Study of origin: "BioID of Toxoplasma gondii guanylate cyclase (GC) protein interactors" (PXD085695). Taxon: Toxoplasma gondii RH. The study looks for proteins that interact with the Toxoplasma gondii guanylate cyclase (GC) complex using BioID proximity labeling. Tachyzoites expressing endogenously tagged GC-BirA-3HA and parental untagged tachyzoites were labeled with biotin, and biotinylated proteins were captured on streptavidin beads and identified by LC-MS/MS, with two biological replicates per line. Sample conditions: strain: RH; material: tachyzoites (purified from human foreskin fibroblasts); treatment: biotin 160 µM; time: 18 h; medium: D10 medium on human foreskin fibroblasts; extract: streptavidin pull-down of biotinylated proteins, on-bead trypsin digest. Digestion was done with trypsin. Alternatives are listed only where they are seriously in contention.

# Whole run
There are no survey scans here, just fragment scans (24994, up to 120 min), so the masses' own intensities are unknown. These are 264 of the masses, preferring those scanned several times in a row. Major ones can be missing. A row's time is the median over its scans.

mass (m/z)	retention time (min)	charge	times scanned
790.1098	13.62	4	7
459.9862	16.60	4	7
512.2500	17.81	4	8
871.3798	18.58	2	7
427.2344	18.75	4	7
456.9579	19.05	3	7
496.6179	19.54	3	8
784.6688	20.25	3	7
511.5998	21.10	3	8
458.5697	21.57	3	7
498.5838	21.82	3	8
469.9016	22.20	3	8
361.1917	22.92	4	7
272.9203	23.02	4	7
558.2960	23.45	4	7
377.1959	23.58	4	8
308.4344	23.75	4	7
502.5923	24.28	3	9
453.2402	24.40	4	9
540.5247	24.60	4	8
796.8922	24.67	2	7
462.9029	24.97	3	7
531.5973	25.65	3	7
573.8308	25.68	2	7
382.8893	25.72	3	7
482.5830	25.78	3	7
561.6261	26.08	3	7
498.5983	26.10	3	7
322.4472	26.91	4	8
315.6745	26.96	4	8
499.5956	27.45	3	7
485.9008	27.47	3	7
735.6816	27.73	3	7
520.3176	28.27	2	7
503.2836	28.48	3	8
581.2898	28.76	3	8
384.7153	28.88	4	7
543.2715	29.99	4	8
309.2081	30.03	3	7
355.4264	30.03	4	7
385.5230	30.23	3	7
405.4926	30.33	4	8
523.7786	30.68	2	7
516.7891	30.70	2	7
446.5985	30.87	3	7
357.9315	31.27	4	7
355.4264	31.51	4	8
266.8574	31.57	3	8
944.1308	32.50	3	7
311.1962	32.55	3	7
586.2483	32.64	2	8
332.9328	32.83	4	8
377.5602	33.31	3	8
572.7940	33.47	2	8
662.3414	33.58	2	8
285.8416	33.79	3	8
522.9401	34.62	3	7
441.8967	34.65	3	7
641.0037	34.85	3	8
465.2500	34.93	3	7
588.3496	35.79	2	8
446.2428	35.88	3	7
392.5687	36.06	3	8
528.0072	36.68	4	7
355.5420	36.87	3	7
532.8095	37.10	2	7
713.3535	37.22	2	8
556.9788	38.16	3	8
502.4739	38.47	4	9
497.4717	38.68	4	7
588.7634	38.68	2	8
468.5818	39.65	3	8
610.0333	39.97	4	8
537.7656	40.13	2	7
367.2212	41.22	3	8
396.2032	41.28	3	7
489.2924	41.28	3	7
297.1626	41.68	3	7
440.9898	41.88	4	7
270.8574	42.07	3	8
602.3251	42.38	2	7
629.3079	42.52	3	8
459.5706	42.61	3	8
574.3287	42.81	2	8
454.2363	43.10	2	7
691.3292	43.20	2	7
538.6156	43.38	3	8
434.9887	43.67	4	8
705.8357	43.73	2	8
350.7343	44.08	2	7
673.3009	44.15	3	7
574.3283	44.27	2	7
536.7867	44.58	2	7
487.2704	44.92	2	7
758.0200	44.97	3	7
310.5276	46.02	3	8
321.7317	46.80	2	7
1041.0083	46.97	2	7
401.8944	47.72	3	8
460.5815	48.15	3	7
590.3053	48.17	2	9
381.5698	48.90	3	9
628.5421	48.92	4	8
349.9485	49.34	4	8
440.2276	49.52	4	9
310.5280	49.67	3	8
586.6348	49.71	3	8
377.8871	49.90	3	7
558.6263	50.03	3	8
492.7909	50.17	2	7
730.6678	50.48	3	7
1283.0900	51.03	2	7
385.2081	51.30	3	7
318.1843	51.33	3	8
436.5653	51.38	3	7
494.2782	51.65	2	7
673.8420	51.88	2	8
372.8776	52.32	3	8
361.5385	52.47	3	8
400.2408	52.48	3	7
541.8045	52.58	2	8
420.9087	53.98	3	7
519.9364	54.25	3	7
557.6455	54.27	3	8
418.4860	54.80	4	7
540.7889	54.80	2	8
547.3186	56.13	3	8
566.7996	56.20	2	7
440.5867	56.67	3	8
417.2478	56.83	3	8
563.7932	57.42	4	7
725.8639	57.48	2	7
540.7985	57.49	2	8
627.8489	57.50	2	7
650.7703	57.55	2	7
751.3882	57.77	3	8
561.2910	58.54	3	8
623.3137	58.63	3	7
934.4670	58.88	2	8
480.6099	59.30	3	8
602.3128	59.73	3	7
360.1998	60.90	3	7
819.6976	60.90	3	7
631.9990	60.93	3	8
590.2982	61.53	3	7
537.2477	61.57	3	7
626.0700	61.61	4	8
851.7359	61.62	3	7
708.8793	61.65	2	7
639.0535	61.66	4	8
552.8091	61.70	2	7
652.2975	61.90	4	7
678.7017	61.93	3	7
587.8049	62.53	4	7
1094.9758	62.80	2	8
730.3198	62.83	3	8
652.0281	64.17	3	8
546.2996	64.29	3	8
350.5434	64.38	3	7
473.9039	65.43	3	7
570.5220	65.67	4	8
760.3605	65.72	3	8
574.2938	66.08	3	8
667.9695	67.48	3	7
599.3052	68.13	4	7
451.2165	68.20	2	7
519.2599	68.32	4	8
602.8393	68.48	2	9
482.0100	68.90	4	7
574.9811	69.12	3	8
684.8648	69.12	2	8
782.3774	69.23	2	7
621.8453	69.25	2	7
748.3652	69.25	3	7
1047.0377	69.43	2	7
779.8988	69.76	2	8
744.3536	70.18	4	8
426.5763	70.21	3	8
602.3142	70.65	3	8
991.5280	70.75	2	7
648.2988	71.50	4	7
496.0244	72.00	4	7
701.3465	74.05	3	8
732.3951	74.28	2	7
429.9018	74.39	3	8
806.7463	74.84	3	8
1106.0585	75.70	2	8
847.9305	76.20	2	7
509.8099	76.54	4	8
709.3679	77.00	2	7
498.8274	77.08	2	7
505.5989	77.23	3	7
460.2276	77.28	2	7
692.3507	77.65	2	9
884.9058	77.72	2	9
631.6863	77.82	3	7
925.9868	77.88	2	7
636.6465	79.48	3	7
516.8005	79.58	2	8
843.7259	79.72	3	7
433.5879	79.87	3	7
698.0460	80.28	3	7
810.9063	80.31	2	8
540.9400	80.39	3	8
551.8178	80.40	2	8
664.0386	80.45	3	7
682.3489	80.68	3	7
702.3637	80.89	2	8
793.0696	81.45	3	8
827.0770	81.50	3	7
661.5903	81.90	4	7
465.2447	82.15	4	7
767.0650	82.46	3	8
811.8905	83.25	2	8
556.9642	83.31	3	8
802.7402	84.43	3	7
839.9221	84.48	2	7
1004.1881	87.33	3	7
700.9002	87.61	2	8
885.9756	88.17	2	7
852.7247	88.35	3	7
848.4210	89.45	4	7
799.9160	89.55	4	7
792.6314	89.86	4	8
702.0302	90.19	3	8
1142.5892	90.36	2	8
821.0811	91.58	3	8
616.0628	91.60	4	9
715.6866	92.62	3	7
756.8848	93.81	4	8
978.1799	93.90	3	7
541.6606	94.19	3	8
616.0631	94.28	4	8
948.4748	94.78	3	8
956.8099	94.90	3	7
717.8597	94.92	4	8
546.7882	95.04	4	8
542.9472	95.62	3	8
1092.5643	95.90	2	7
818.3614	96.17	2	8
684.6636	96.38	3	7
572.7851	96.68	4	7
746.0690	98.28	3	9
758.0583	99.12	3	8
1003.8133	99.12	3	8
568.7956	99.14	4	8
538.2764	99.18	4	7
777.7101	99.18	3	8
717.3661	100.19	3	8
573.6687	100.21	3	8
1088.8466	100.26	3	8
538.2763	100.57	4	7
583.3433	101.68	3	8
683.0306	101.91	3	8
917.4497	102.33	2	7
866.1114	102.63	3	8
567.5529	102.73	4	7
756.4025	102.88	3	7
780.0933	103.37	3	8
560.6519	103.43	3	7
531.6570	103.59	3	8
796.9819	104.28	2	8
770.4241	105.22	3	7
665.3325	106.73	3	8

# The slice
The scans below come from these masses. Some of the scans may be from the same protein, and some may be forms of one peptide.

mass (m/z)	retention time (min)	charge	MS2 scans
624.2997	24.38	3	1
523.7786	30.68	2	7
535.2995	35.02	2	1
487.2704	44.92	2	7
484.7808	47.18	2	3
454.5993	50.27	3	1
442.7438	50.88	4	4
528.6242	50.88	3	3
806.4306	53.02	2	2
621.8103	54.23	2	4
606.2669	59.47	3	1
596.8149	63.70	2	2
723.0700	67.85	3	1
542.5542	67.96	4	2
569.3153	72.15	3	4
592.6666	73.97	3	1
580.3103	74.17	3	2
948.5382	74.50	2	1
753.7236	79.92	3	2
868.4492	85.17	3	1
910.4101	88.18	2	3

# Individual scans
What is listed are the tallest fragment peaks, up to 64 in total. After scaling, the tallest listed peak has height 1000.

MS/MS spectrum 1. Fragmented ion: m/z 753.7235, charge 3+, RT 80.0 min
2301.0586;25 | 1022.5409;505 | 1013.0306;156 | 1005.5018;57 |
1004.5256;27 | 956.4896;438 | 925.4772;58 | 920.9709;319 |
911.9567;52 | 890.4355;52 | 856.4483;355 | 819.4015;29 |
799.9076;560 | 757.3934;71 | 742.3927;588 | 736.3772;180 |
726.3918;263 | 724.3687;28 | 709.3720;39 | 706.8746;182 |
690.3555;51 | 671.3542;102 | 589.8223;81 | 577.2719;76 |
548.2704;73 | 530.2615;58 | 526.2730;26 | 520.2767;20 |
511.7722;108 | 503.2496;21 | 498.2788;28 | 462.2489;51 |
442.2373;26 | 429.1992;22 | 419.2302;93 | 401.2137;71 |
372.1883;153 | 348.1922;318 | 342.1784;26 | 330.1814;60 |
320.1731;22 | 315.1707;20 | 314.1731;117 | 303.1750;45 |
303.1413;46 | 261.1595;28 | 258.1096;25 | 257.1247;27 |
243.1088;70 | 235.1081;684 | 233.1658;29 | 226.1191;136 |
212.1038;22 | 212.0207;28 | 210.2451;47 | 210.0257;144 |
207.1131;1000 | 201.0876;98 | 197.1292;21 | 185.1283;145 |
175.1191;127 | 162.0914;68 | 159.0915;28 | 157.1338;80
Shortlist:
1. SFLAEIDAAYRPPAPTAQNAR | very strong, 99%
Fragment matches:
ion	m/z
int. LA-CO	157.1338
y1+	175.1191
int. LA	185.1283
int. AE	201.0876
a2+	207.1131
int. FL-CO	233.1658
b2+	235.1081
int. QN	243.1088
int. DAA	258.1096
int. FL	261.1595
int. LAE	314.1731
int. YR	320.1731
b3-H2O+	330.1814
b3+	348.1922
b4-H2O+	401.2137
b4+	419.2302
int. AEID	429.1992
int. AAYR	462.2489
y10++	511.7722
a5+	520.2767
b5-H2O+	530.2615
b5+	548.2704
y11++	589.8223
y12++	671.3542
y13++	706.8746
y14++	742.3927
y7+	757.3934
y15++	799.9076
y16++	856.4483
y17-H2O++	911.9567
y17++	920.9709
y9+	925.4772
y18++	956.4896
y10-H2O+	1004.5256
y10-NH3+	1005.5018
y19++	1013.0306
y10+	1022.5409

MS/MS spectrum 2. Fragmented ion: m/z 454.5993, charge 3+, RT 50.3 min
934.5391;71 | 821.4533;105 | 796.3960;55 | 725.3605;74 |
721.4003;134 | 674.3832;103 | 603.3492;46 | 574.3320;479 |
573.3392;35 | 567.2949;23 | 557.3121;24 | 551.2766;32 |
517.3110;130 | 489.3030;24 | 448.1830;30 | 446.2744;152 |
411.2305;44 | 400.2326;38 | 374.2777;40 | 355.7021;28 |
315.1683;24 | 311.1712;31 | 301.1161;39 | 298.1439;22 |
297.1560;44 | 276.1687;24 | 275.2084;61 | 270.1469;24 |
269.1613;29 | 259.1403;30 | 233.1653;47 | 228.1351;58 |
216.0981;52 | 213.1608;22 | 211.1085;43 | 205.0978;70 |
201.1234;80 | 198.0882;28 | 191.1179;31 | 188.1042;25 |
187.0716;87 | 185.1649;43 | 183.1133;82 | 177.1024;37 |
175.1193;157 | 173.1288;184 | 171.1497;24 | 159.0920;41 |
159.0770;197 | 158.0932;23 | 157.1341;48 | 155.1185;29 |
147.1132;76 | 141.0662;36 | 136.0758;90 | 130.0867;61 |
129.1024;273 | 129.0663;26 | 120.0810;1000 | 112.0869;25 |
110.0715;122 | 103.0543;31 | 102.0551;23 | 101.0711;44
Shortlist:
1. LNTVLFANDVKK | very strong, 99%
Fragment matches:
ion	m/z
imm(F)	120.0810
y1-H2O+	129.1024
y1-NH3+	130.0867
y1+	147.1132
b2-NH3+	211.1085
b2+	228.1351
y2+	275.2084
int. NTV-H2O	297.1560
int. AND	301.1161
b3-H2O+	311.1712
int. NTV	315.1683
y3+	374.2777
y7++	411.2305
int. FAND	448.1830
y4+	489.3030
y9++	517.3110
y5+	603.3492
y6+	674.3832
y7+	821.4533
y8+	934.5391

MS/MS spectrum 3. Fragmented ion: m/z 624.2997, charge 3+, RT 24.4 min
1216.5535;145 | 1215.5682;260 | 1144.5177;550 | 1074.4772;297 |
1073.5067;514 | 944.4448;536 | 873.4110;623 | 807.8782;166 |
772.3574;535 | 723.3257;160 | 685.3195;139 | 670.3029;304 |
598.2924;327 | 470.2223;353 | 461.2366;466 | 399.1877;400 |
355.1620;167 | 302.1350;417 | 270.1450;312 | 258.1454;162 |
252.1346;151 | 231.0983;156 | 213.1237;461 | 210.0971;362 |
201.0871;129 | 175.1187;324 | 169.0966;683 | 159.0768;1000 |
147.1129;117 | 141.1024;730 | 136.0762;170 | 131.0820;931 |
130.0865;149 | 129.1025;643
Shortlist:
1. SAVPATEAAEATSSHGQEK | very strong, 99%
Fragment matches:
ion	m/z
y1-H2O+	129.1025
y1-NH3+	130.0865
a2+	131.0820
int. PA-CO	141.1024
y1+	147.1129
b2+	159.0768
int. PA	169.0966
int. EA	201.0871
int. TE	231.0983
int. PAT-H2O	252.1346
b3+	258.1454
int. PAT	270.1450
int. ATE	302.1350
int. PATE	399.1877
y4+	461.2366
int. PATEA	470.2223
y5+	598.2924
y6+	685.3195
y14++	723.3257
y7+	772.3574
y8+	873.4110
y9+	944.4448
y10+	1073.5067
y11+	1144.5177
y12+	1215.5682

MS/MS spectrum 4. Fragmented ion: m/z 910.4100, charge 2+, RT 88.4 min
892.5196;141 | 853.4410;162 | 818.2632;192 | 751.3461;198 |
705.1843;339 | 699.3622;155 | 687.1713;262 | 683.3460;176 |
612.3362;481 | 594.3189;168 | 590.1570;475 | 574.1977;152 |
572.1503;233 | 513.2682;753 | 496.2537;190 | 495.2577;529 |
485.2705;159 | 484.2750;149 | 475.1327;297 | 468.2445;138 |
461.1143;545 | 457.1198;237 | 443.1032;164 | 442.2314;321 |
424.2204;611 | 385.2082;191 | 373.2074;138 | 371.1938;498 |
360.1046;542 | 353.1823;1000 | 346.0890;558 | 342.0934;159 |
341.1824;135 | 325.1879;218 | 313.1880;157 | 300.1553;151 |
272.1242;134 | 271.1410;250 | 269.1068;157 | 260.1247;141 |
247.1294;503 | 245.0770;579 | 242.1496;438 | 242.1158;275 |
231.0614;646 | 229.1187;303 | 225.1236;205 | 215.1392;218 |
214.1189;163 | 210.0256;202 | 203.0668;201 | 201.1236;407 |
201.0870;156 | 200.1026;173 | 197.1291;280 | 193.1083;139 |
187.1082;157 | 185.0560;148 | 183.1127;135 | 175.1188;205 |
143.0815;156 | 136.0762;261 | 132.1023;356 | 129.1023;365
Shortlist:
1. ELQAAVSTAIDDDDEDL | strong, 90%
Fragment matches:
ion	m/z
y1+	132.1023
a2+	215.1392
b2-H2O+	225.1236
y2-H2O+	229.1187
int. STA-H2O	242.1158
int. AAV	242.1496
y2+	247.1294
int. STA	260.1247
int. QAA	271.1410
int. AID	300.1553
int. LQA	313.1880
int. DDE-H2O	342.0934
int. DDD	346.0890
b3-H2O+	353.1823
int. DDE	360.1046
b3+	371.1938
int. STAI	373.2074
b4-H2O+	424.2204
b4+	442.2314
int. DDDD	461.1143
int. DDDE	475.1327
a5+	485.2705
b5-H2O+	495.2577
b5+	513.2682
b6+	612.3362
b7+	699.3622
y7-H2O+	818.2632
b9-H2O+	853.4410

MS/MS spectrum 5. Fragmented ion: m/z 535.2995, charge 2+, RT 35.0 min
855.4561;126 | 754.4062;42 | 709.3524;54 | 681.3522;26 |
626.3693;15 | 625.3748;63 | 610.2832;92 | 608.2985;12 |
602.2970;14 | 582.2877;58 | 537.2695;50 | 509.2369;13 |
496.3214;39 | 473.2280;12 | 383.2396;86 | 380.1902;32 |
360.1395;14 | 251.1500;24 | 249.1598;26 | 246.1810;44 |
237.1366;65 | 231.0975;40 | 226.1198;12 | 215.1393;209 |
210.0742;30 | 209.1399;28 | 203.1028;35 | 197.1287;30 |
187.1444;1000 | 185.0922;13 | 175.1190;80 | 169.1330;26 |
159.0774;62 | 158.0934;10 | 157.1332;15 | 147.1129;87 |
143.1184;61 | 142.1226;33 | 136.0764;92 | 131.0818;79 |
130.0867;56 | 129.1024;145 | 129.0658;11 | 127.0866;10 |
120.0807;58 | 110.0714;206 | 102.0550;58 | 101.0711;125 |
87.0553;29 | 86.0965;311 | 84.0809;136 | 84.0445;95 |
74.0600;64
Shortlist:
1. TLTEELHVK | very strong, 99%
Fragment matches:
ion	m/z
a1+	74.0600
imm(E-H2O)	84.0445
imm(K-NH3)	84.0809
imm(L/I)	86.0965
imm(E)	102.0550
imm(H)	110.0714
y1-H2O+	129.1024
y1-NH3+	130.0867
y1+	147.1129
a2+	187.1444
b2-H2O+	197.1287
int. TE-CO	203.1028
int. HV-CO	209.1399
b2+	215.1393
int. TE	231.0975
int. HV	237.1366
y2+	246.1810
int. LH	251.1500
int. TEE	360.1395
int. ELH	380.1902
y3+	383.2396
y4+	496.3214
int. EELH	509.2369
y5+	625.3748
y6+	754.4062
y7+	855.4561

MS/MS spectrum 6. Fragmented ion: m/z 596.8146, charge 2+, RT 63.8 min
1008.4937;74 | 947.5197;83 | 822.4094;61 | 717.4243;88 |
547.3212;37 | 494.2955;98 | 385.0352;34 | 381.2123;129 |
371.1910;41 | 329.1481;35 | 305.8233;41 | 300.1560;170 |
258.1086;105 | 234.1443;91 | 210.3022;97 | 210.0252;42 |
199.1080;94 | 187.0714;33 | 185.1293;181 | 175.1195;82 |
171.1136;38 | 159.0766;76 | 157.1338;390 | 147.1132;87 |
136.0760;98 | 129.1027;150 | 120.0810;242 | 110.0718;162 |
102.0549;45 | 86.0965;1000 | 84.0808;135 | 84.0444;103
Shortlist:
1. LADAAQELFSK | very strong, 99%
Fragment matches:
ion	m/z
imm(E-H2O)	84.0444
imm(K-NH3)	84.0808
imm(L/I)	86.0965
imm(E)	102.0549
imm(F)	120.0810
y1-H2O+	129.1027
y1+	147.1132
a2+	157.1338
int. AD-CO	159.0766
b2+	185.1293
int. AD	187.0714
y2+	234.1443
int. QE	258.1086
b3+	300.1560
b4+	371.1910
y3+	381.2123
y4+	494.2955
y9+	1008.4937

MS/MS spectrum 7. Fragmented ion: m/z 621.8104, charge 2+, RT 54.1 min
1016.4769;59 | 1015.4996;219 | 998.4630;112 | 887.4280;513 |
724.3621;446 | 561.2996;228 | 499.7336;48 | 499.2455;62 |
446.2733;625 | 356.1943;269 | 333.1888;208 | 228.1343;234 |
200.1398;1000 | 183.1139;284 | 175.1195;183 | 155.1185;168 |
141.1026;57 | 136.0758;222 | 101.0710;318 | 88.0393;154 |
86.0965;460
Shortlist:
1. NLQYYDISAR | very strong, 99%
Fragment matches:
ion	m/z
imm(L/I)	86.0965
imm(D)	88.0393
imm(Q)	101.0710
imm(Y)	136.0758
y1+	175.1195
a2+	200.1398
b2+	228.1343
y3+	333.1888
b3+	356.1943
y4+	446.2733
y8-H2O++	499.2455
y8-NH3++	499.7336
y5+	561.2996
y6+	724.3621
y7+	887.4280
y8-NH3+	998.4630

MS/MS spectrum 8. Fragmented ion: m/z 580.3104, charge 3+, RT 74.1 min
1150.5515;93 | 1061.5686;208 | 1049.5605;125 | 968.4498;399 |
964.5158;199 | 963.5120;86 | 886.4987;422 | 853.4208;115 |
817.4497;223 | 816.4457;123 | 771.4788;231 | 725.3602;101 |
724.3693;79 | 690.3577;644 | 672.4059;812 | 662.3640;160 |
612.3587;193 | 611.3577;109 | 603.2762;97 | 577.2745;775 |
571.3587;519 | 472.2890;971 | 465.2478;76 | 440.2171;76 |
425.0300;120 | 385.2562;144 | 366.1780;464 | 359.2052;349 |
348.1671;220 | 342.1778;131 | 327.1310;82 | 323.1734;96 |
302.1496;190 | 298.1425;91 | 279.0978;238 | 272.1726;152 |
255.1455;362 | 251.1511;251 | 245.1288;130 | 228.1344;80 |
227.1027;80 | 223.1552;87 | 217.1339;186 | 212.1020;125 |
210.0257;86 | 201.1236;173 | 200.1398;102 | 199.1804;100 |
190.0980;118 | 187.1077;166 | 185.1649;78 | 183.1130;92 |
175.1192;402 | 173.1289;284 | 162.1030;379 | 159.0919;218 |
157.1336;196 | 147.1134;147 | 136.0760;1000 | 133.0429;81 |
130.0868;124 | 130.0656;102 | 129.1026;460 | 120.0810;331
Shortlist:
1. HLDPNIYDVTVISPR | very strong, 99%
Fragment matches:
ion	m/z
imm(Y)	136.0760
int. VT-CO	173.1289
y1+	175.1192
int. VT-H2O	183.1130
int. VT	201.1236
int. PN	212.1020
a2+	223.1552
y4-NH3++	228.1344
b2+	251.1511
y2-NH3+	255.1455
y2+	272.1726
int. YD	279.0978
int. DPN	327.1310
y3-NH3+	342.1778
b3-H2O+	348.1671
y3+	359.2052
b3+	366.1780
int. LDPN	440.2171
y4+	472.2890
y5+	571.3587
b5+	577.2745
int. PNIYD	603.2762
a6+	662.3640
y6+	672.4059
b6+	690.3577
y7+	771.4788
b7+	853.4208
y8+	886.4987
b8+	968.4498
y9+	1049.5605
b10-H2O+	1150.5515

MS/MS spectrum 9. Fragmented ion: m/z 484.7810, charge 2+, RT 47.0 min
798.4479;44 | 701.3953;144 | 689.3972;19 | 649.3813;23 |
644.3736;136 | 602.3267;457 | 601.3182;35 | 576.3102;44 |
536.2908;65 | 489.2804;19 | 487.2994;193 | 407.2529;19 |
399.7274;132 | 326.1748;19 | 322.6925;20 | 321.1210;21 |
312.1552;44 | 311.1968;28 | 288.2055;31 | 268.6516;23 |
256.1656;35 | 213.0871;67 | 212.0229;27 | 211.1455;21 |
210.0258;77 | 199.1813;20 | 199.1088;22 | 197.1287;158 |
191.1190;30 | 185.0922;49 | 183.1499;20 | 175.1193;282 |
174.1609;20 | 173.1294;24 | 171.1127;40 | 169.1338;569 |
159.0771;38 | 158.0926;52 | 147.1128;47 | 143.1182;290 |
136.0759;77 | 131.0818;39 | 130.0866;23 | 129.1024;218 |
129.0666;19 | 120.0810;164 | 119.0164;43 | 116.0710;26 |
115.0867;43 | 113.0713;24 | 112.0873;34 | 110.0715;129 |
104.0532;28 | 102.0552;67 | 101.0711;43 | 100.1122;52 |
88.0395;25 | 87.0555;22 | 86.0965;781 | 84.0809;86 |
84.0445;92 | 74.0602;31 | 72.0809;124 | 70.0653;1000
Shortlist:
1. GLPVDAQLR | very strong, 99%
Fragment matches:
ion	m/z
imm(P)	70.0653
imm(V)	72.0809
imm(Q-NH3)	84.0445
imm(L/I)	86.0965
imm(D)	88.0395
imm(Q)	101.0711
imm(R-NH3)	112.0873
a2+	143.1182
y1-NH3+	158.0926
int. PV-CO	169.1338
b2+	171.1127
y1+	175.1193
int. LP-CO	183.1499
int. PV	197.1287
int. LP	211.1455
y2+	288.2055
int. PVD	312.1552
y7++	399.7274
y4+	487.2994
y5+	602.3267
y6+	701.3953
y7+	798.4479

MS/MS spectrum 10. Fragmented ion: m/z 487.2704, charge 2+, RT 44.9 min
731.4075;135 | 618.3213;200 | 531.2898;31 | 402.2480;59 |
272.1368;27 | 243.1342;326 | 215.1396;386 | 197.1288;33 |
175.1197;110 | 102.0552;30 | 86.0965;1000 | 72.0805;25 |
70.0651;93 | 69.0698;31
Shortlist:
1. IEISELNR | strong, 95%
Fragment matches:
ion	m/z
imm(L/I)	86.0965
imm(E)	102.0552
y1+	175.1197
a2+	215.1396
b2+	243.1342
y2-NH3+	272.1368
y3+	402.2480
y4+	531.2898
y5+	618.3213
y6+	731.4075

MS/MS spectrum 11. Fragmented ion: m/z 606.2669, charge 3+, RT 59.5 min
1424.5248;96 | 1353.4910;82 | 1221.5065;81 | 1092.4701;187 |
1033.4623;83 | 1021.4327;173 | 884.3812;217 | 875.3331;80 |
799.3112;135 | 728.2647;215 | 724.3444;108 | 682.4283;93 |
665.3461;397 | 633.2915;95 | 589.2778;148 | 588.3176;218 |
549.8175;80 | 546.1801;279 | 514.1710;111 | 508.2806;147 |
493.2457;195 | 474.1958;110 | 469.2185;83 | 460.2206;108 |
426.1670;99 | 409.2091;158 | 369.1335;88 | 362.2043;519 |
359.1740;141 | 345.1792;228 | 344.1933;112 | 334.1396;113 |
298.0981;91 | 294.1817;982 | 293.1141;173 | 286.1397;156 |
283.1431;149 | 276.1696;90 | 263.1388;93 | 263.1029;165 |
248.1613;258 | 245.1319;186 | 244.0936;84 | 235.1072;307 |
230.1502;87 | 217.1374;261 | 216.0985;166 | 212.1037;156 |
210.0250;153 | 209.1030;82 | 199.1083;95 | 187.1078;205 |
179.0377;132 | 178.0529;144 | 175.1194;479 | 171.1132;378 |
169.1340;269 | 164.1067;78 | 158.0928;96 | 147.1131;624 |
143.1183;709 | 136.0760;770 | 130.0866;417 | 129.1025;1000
Shortlist:
1. VADFYEAHC[Carbamidomethyl]TDVDFK | very strong, 99%
Fragment matches:
ion	m/z
y1-H2O+	129.1025
y1-NH3+	130.0866
imm(Y)	136.0760
a2+	143.1183
y1+	147.1131
b2+	171.1132
y2-H2O+	276.1696
b3+	286.1397
y2+	294.1817
int. ADF	334.1396
int. AHC[Carbamidomethyl]	369.1335
y3+	409.2091
int. DFY	426.1670
y4+	508.2806
int. HC[Carbamidomethyl]TD	514.1710
y6+	724.3444
y7+	884.3812
y8+	1021.4327
y9+	1092.4701
y10+	1221.5065

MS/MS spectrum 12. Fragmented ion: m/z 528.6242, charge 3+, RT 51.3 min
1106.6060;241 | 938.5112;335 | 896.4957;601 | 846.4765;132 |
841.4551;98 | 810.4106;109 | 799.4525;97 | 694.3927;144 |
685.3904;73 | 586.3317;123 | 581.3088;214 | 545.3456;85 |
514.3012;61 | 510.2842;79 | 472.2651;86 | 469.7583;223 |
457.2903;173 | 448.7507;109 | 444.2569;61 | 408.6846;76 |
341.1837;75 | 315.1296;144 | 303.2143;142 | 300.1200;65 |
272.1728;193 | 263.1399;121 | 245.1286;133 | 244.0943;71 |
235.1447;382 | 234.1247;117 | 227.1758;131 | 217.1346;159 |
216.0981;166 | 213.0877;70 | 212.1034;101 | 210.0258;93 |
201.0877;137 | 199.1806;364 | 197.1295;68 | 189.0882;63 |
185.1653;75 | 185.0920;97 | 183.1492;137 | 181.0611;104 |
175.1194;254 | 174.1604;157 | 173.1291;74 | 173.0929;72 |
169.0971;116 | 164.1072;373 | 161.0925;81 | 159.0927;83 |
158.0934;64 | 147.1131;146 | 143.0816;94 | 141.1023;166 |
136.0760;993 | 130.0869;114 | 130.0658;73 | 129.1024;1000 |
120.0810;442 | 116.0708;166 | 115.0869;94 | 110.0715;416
Shortlist:
1. IIAENFPNVEGKPR | very strong, 99%
Fragment matches:
ion	m/z
imm(F)	120.0810
y1-NH3+	158.0934
y1+	175.1194
a2+	199.1806
b2+	227.1758
y2+	272.1728
int. AEN	315.1296
y8++	448.7507
y4+	457.2903
y5+	586.3317
y7+	799.4525
y8+	896.4957

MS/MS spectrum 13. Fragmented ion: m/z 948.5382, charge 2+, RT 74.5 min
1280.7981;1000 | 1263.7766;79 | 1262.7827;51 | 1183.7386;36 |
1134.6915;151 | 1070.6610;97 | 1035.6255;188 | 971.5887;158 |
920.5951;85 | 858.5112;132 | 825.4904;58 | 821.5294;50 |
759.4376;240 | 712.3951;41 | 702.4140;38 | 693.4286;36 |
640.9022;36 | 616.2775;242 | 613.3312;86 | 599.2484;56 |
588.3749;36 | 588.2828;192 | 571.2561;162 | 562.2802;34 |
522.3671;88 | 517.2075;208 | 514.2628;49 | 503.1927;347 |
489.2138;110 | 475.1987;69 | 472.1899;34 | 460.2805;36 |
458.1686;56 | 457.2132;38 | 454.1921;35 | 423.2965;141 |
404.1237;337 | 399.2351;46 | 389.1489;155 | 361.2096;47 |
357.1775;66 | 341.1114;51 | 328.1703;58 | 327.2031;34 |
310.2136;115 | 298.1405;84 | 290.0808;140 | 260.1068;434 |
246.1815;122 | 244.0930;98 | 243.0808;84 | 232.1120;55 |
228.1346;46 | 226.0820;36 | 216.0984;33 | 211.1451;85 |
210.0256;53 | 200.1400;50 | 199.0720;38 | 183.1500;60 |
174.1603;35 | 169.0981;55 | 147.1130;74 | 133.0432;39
Shortlist:
1. VC[Carbamidomethyl]ENIPIVLVGNKVDVK | very strong, 99%
Fragment matches:
ion	m/z
imm(C(cam))	133.0432
y1+	147.1130
int. IP-CO	183.1500
int. NI-CO	200.1400
int. IP	211.1451
int. EN-CO	216.0984
int. EN-H2O	226.0820
int. NI	228.1346
a2+	232.1120
int. EN	244.0930
y2+	246.1815
b2+	260.1068
int. C[Carbamidomethyl]E	290.0808
int. PIV	310.2136
int. ENI	357.1775
y3+	361.2096
b3+	389.1489
int. VGNK	399.2351
int. C[Carbamidomethyl]EN	404.1237
int. IPIV	423.2965
y4+	460.2805
a4+	475.1987
b4+	503.1927
int. C[Carbamidomethyl]ENI	517.2075
int. PIVLV	522.3671
a5+	588.2828
y5+	588.3749
b5-NH3+	599.2484
b5+	616.2775
y12++	640.9022
y6+	702.4140
y7+	759.4376
y8+	858.5112
y9+	971.5887
y10+	1070.6610
y11+	1183.7386
y12-H2O+	1262.7827
y12-NH3+	1263.7766
y12+	1280.7981

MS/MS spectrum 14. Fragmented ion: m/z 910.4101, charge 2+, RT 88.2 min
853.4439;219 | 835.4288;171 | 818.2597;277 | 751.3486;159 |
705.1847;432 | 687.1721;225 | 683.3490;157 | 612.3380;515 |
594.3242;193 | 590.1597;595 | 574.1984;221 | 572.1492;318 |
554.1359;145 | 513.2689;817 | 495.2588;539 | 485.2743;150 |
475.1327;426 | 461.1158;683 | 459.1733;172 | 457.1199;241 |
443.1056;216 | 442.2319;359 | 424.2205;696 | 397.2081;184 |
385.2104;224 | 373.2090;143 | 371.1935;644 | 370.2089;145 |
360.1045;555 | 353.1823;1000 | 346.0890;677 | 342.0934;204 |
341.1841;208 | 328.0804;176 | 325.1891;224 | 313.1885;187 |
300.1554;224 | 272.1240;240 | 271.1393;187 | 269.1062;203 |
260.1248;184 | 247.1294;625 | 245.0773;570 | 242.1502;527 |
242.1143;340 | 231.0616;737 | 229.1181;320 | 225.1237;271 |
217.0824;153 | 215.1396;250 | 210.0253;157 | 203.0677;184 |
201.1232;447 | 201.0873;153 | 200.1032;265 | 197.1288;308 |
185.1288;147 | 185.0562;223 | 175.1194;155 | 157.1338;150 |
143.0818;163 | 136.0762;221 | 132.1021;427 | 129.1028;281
The same precursor as scan 4 and at about the same time. The peaks in common include scan 4's b3+, b4+, b5+, b6+, y1+ and y2+.
Shortlist:
1. ELQAAVSTAIDDDDEDL | strong, 90%
Fragment matches:
ion	m/z
y1+	132.1021
a2+	215.1396
b2-H2O+	225.1237
y2-H2O+	229.1181
int. STA-H2O	242.1143
int. AAV	242.1502
y2+	247.1294
int. STA	260.1248
int. QAA	271.1393
int. AID	300.1554
int. LQA	313.1885
int. DDE-H2O	342.0934
int. DDD	346.0890
b3-H2O+	353.1823
int. DDE	360.1045
int. QAAV	370.2089
b3+	371.1935
int. STAI	373.2090
b4-H2O+	424.2205
b4+	442.2319
int. IDDD	459.1733
int. DDDD	461.1158
int. DDDE	475.1327
a5+	485.2743
b5-H2O+	495.2588
b5+	513.2689
b6-H2O+	594.3242
b6+	612.3380
b9-H2O+	853.4439

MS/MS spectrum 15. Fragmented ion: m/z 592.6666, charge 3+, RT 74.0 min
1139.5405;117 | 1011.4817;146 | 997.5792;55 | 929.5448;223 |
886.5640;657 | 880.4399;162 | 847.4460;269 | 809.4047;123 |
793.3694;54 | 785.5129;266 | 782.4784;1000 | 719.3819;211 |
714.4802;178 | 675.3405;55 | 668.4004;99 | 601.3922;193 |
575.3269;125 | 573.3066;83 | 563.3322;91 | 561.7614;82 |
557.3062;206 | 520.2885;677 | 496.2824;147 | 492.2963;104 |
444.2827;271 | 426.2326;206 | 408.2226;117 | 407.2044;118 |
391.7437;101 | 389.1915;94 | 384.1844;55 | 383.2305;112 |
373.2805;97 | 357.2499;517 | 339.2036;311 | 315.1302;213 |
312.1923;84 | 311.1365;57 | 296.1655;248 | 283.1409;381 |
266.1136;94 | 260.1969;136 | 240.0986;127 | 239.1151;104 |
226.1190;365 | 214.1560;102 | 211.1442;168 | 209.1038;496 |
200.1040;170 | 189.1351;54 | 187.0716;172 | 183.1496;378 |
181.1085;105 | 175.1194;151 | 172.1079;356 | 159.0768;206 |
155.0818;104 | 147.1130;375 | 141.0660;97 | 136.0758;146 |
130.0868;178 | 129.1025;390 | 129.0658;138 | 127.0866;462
Shortlist:
1. HAPTLAQQFPQLSPLK | very strong, 99%
Fragment matches:
ion	m/z
y1-H2O+	129.1025
y1-NH3+	130.0868
y1+	147.1130
a2+	181.1085
b2+	209.1038
y2+	260.1969
b6++	296.1655
int. PTL	312.1923
int. PQL	339.2036
y3+	357.2499
y7-NH3++	383.2305
b4-H2O+	389.1915
y7++	391.7437
b4+	407.2044
int. PQLS	426.2326
y4+	444.2827
a5+	492.2963
b5+	520.2885
y6-NH3+	668.4004
b7+	719.3819
y7+	782.4784
b8+	847.4460
y8+	929.5448

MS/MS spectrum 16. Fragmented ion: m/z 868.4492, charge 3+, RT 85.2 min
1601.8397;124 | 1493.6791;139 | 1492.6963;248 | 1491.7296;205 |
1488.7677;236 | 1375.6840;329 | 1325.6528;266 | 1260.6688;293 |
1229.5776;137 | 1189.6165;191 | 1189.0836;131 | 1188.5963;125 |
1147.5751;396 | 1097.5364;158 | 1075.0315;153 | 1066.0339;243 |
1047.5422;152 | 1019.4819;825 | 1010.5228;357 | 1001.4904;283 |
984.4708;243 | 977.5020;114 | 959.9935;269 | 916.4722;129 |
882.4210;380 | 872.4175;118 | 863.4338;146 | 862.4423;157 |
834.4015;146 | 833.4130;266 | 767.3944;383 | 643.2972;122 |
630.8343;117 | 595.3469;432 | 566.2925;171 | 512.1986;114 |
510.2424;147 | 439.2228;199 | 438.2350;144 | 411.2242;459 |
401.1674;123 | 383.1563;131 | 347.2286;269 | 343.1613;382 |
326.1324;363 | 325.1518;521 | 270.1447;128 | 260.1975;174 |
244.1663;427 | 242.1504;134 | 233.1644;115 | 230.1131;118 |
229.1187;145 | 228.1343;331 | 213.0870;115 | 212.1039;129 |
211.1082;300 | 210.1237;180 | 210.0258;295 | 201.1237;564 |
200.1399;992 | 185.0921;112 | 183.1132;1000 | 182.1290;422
Shortlist:
1. QVDIQTSTELLDLKHDGDTFSIK | very strong, 99%
Fragment matches:
ion	m/z
int. SI-H2O	183.1132
a2+	200.1399
int. SI	201.1237
b2-H2O+	210.1237
b2-NH3+	211.1082
int. QT-H2O	212.1039
b2+	228.1343
int. DI	229.1187
int. QT	230.1131
int. IQ	242.1504
y2+	260.1975
b3-H2O+	325.1518
b3-NH3+	326.1324
b3+	343.1613
y3+	347.2286
b4-H2O+	438.2350
b4-NH3+	439.2228
y9++	510.2424
b5-H2O+	566.2925
y5+	595.3469
y11++	630.8343
y7+	767.3944
p-H2O+++	862.4423
y8+	882.4210
y16++	916.4722
y17++	959.9935
b9-H2O+	984.4708
y18++	1010.5228
y9+	1019.4819
y19-NH3++	1066.0339
b10-H2O+	1097.5364
y10+	1147.5751
y21++	1188.5963
y11+	1260.6688
b12-H2O+	1325.6528
y12+	1375.6840
y13+	1488.7677
y14+	1601.8397

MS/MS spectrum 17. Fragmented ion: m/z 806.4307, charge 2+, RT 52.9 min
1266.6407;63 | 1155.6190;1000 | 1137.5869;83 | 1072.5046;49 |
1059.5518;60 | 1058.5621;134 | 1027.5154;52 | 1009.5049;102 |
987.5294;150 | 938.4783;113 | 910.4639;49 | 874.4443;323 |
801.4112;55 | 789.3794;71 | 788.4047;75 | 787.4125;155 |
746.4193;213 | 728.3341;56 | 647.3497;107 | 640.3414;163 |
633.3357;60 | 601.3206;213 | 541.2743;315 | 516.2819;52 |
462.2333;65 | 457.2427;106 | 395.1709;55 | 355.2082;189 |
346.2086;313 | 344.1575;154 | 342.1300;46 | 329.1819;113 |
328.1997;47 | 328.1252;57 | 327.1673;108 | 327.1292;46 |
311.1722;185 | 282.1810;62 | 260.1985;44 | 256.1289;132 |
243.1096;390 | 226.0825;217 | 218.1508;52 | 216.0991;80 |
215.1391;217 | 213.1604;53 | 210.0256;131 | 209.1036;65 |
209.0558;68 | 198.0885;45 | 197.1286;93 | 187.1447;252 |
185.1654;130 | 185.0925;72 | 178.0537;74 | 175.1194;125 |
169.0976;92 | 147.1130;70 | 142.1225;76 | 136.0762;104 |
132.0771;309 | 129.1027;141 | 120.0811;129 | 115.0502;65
Shortlist:
1. LTNQPALSFVGEHAK | very strong, 99%
Fragment matches:
ion	m/z
imm(F)	120.0811
y1-H2O+	129.1027
y1+	147.1130
int. PA	169.0976
a2+	187.1447
b2-H2O+	197.1286
int. TN-H2O	198.0885
int. HA	209.1036
b2+	215.1391
int. TN	216.0991
y2+	218.1508
int. NQ	243.1096
int. PAL	282.1810
b3-H2O+	311.1722
b3+	329.1819
int. TNQ	344.1575
y3+	355.2082
int. GEHA	395.1709
b4+	457.2427
int. PALSF	516.2819
y5+	541.2743
y12-H2O++	633.3357
y6+	640.3414
y7+	787.4125
y8+	874.4443
y9+	987.5294
y10+	1058.5621
y11+	1155.6190
y12-NH3+	1266.6407

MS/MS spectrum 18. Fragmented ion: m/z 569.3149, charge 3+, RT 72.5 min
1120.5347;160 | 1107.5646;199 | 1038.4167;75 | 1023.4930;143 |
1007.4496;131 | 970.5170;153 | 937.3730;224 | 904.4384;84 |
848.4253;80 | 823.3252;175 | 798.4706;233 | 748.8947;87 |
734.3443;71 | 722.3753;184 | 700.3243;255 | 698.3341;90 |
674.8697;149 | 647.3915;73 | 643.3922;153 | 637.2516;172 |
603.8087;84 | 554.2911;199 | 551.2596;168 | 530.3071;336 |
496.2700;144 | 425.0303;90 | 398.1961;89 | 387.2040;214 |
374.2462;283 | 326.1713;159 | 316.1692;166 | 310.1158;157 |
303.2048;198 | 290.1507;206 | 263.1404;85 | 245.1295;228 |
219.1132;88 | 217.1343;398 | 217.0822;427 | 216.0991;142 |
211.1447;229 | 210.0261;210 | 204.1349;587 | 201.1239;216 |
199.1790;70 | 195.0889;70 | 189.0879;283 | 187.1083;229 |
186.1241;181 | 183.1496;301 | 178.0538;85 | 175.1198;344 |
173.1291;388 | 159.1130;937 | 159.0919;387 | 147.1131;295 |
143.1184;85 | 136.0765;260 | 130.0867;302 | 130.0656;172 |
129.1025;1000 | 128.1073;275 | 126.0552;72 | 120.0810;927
Shortlist:
1. LPFAAVHGDPDLVAVGK | very strong, 99%
Fragment matches:
ion	m/z
imm(F)	120.0810
y1-H2O+	129.1025
y1-NH3+	130.0867
y1+	147.1131
a2+	183.1496
y2-H2O+	186.1241
y2-NH3+	187.1083
y2+	204.1349
b2+	211.1447
int. FAA	290.1507
y3+	303.2048
int. HGD	310.1158
int. PDL	326.1713
y4+	374.2462
int. PFAA	387.2040
y11++	554.2911
y14++	674.8697
y8+	798.4706
y10+	970.5170
y11+	1107.5646
b11+	1120.5347

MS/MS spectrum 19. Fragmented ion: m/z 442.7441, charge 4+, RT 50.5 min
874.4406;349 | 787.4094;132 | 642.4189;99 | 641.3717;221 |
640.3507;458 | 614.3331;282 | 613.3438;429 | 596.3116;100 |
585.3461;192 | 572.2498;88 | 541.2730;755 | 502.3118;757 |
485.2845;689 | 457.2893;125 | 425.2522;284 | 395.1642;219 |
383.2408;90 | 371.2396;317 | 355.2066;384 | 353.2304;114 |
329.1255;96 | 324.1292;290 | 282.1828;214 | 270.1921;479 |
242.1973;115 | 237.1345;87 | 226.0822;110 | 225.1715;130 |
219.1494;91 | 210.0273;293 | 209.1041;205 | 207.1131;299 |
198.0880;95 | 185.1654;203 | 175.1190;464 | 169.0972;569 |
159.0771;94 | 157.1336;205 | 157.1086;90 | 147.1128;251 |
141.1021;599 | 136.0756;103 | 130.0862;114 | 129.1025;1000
Relative to scan 17, this peptide measures about 156.10 Da heavier. Shared peaks include scan 17's y1+, y3+, y5+, y7+ and y8+. Shifted by that mass: scan 17's b2+ to 371.2396 (b3+ here), b3+ to 485.2845 (b4+ here), b4+ to 613.3438 (b5+ here).
Shortlist:
1. RLTNQPALSFVGEHAK | very strong, 99%
Fragment matches:
ion	m/z
y1-H2O+	129.1025
y1-NH3+	130.0862
y1+	147.1128
a2+	242.1973
b2+	270.1921
int. PAL	282.1828
int. GEH	324.1292
b3-H2O+	353.2304
y3+	355.2066
b3+	371.2396
int. GEHA	395.1642
a4+	457.2893
b4+	485.2845
y5+	541.2730
a5+	585.3461
b5-NH3+	596.3116
b5+	613.3438
y7+	787.4094
y8+	874.4406

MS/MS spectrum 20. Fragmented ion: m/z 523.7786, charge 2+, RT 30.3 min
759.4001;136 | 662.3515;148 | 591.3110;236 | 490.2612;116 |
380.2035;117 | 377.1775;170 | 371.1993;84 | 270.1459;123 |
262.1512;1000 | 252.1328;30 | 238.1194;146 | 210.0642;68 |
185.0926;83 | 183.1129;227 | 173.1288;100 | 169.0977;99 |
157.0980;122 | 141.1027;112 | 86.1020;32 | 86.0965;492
Shortlist:
1. PSSLASLESR | moderate, 80%
Fragment matches:
ion	m/z
imm(L/I)	86.0965
a2+	157.0980
b2+	185.0926
y2+	262.1512
y5+	591.3110
y6+	662.3515

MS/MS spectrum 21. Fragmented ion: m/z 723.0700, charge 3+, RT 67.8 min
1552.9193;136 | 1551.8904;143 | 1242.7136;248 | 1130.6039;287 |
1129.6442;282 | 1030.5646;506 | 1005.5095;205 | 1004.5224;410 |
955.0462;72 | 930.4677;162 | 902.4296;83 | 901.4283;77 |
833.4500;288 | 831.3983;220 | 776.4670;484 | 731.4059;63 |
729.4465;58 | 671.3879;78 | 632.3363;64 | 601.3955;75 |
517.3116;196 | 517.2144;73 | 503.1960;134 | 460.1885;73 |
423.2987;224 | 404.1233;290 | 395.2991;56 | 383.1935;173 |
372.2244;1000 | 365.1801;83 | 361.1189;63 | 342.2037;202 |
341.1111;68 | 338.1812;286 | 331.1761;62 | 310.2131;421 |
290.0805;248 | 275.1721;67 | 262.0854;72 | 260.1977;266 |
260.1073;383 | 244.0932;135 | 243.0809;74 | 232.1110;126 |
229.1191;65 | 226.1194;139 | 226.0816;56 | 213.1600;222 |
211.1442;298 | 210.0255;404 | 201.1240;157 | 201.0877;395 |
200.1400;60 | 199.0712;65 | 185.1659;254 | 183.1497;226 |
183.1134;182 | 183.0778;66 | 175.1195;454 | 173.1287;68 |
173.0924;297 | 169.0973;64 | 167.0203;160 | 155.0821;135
Relative to scan 13, the neutral mass is about 271.13 Da heavier. The peaks in common include that scan's b2+ and b4+. Shifted by that mass: that scan's y2+ to 517.3116 (y4+ here), y3+ to 632.3363 (y5+ here), y4+ to 731.4059 (y6+ here), y7+ to 1030.5646 (y9+ here), y8+ to 1129.6442 (y10+ here).
Shortlist:
1. VC[Carbamidomethyl]ENIPIVLVGNKVDVKDR | very strong, 99%
Fragment matches:
ion	m/z
y1+	175.1195
a2+	232.1110
b2+	260.1073
int. PIV	310.2131
int. C[Carbamidomethyl]EN	404.1233
int. IPIV	423.2987
b4+	503.1960
y4+	517.3116
y5+	632.3363
y12++	671.3879
y6+	731.4059
y14++	776.4670
y9+	1030.5646
y10+	1129.6442
y11+	1242.7136

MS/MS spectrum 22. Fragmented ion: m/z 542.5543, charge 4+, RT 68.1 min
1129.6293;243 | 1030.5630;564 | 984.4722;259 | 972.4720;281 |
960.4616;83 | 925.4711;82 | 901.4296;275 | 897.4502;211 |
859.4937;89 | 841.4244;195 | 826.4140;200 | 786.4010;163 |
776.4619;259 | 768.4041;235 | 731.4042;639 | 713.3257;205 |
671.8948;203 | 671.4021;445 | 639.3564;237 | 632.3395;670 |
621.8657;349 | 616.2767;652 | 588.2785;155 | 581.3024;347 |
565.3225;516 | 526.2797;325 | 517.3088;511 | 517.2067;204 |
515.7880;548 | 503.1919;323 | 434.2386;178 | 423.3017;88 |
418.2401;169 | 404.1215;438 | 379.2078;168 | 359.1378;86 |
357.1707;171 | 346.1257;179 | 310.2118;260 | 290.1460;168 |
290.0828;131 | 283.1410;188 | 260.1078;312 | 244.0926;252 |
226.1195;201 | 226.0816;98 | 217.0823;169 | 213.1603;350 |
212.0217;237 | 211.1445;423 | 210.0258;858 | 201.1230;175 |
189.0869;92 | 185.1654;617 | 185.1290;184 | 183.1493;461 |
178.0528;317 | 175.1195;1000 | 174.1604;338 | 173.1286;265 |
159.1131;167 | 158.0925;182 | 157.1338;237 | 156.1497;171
Same neutral mass as scan 21, at another charge and at about the same time. Shared peaks include that scan's y1+, y4+, y5+, y6+, y9+, y10+, y12++ and y14++.
Shortlist:
1. VC[Carbamidomethyl]ENIPIVLVGNKVDVKDR | very strong, 99%
Fragment matches:
ion	m/z
y1-NH3+	158.0925
y1+	175.1195
int. IP-CO	183.1493
int. IV-CO	185.1654
int. IP	211.1445
int. IV	213.1603
int. EN-H2O	226.0816
int. EN	244.0926
b2+	260.1078
int. C[Carbamidomethyl]E	290.0828
y2+	290.1460
int. PIV	310.2118
int. C[Carbamidomethyl]EN	404.1215
y3+	418.2401
b4+	503.1919
y9++	515.7880
int. C[Carbamidomethyl]ENI	517.2067
y4+	517.3088
y10++	565.3225
a5+	588.2785
b5+	616.2767
y11++	621.8657
y5+	632.3395
y12++	671.4021
b6+	713.3257
y6+	731.4042
y14++	776.4619
b7+	826.4140
y7+	859.4937
b8+	925.4711
y9+	1030.5630
y10+	1129.6293

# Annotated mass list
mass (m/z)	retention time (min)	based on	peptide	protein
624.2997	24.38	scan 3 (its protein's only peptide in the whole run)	SAVPATEAAEATSSHGQEK	Activator 1 36 kDa, putative (A0A0F7US02) (rests on one peptide)
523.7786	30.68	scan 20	PSSLASLESR (uncertain)	-
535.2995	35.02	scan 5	TLTEELHVK	NADH:ubiquinone reductase (non-electrogenic) (B9PTW2)
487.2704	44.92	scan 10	IEISELNR	-
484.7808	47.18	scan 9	GLPVDAQLR	NADH:ubiquinone reductase (non-electrogenic) (B9PTW2)
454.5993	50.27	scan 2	LNTVLFANDVKK	FAD Malate-dehydrogenase (MDH-FAD) (B9QDS4)
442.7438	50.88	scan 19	RLTNQPALSFVGEHAK	GTP-binding nuclear protein (A0A125YV47)
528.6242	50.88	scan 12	IIAENFPNVEGKPR	NADH:ubiquinone reductase (non-electrogenic) (B9PTW2)
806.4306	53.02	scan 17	LTNQPALSFVGEHAK	GTP-binding nuclear protein (A0A125YV47)
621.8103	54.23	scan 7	NLQYYDISAR	GTP-binding nuclear protein (A0A125YV47)
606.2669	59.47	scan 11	VADFYEAHC[Carbamidomethyl]TDVDFK	NADH:ubiquinone reductase (non-electrogenic) (B9PTW2)
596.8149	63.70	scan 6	LADAAQELFSK	NADH:ubiquinone reductase (non-electrogenic) (B9PTW2)
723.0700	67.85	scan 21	VC[Carbamidomethyl]ENIPIVLVGNKVDVKDR	GTP-binding nuclear protein (A0A125YV47)
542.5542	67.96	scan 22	VC[Carbamidomethyl]ENIPIVLVGNKVDVKDR	GTP-binding nuclear protein (A0A125YV47)
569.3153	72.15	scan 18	LPFAAVHGDPDLVAVGK	FAD Malate-dehydrogenase (MDH-FAD) (B9QDS4)
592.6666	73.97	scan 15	HAPTLAQQFPQLSPLK	NADH:ubiquinone reductase (non-electrogenic) (B9PTW2)
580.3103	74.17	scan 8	HLDPNIYDVTVISPR	NADH:ubiquinone reductase (non-electrogenic) (B9PTW2)
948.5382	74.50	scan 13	VC[Carbamidomethyl]ENIPIVLVGNKVDVK	GTP-binding nuclear protein (A0A125YV47)
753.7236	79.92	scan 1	SFLAEIDAAYRPPAPTAQNAR	NADH:ubiquinone reductase (non-electrogenic) (B9PTW2)
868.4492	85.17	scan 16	QVDIQTSTELLDLKHDGDTFSIK	FAD Malate-dehydrogenase (MDH-FAD) (B9QDS4)
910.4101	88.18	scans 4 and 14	ELQAAVSTAIDDDDEDL	GTP-binding nuclear protein (A0A125YV47)

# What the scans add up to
- Scans 1, 5, 6, 8, 9, 11, 12 and 15: 8 peptides of NADH:ubiquinone reductase (non-electrogenic) (BN1205_082690, B9PTW2). These scans cover residues 169-183, 220-234, 375-383, 434-447, 450-458, 479-489, 503-518 and 537-557 of its 657 residues.
- Scans 2, 16 and 18: 3 peptides of FAD Malate-dehydrogenase (MDH-FAD) (BN1205_082260, B9QDS4). These scans cover residues 285-307, 367-383 and 445-456 of its 550 residues.
- Scans 4, 7, 13, 14, 17, 19, 21 and 22: 6 peptides of GTP-binding nuclear protein (TGVEG_248340, A0A125YV47). These scans cover residues 125-143, 157-166, 181-196 and 213-229 of its 229 residues.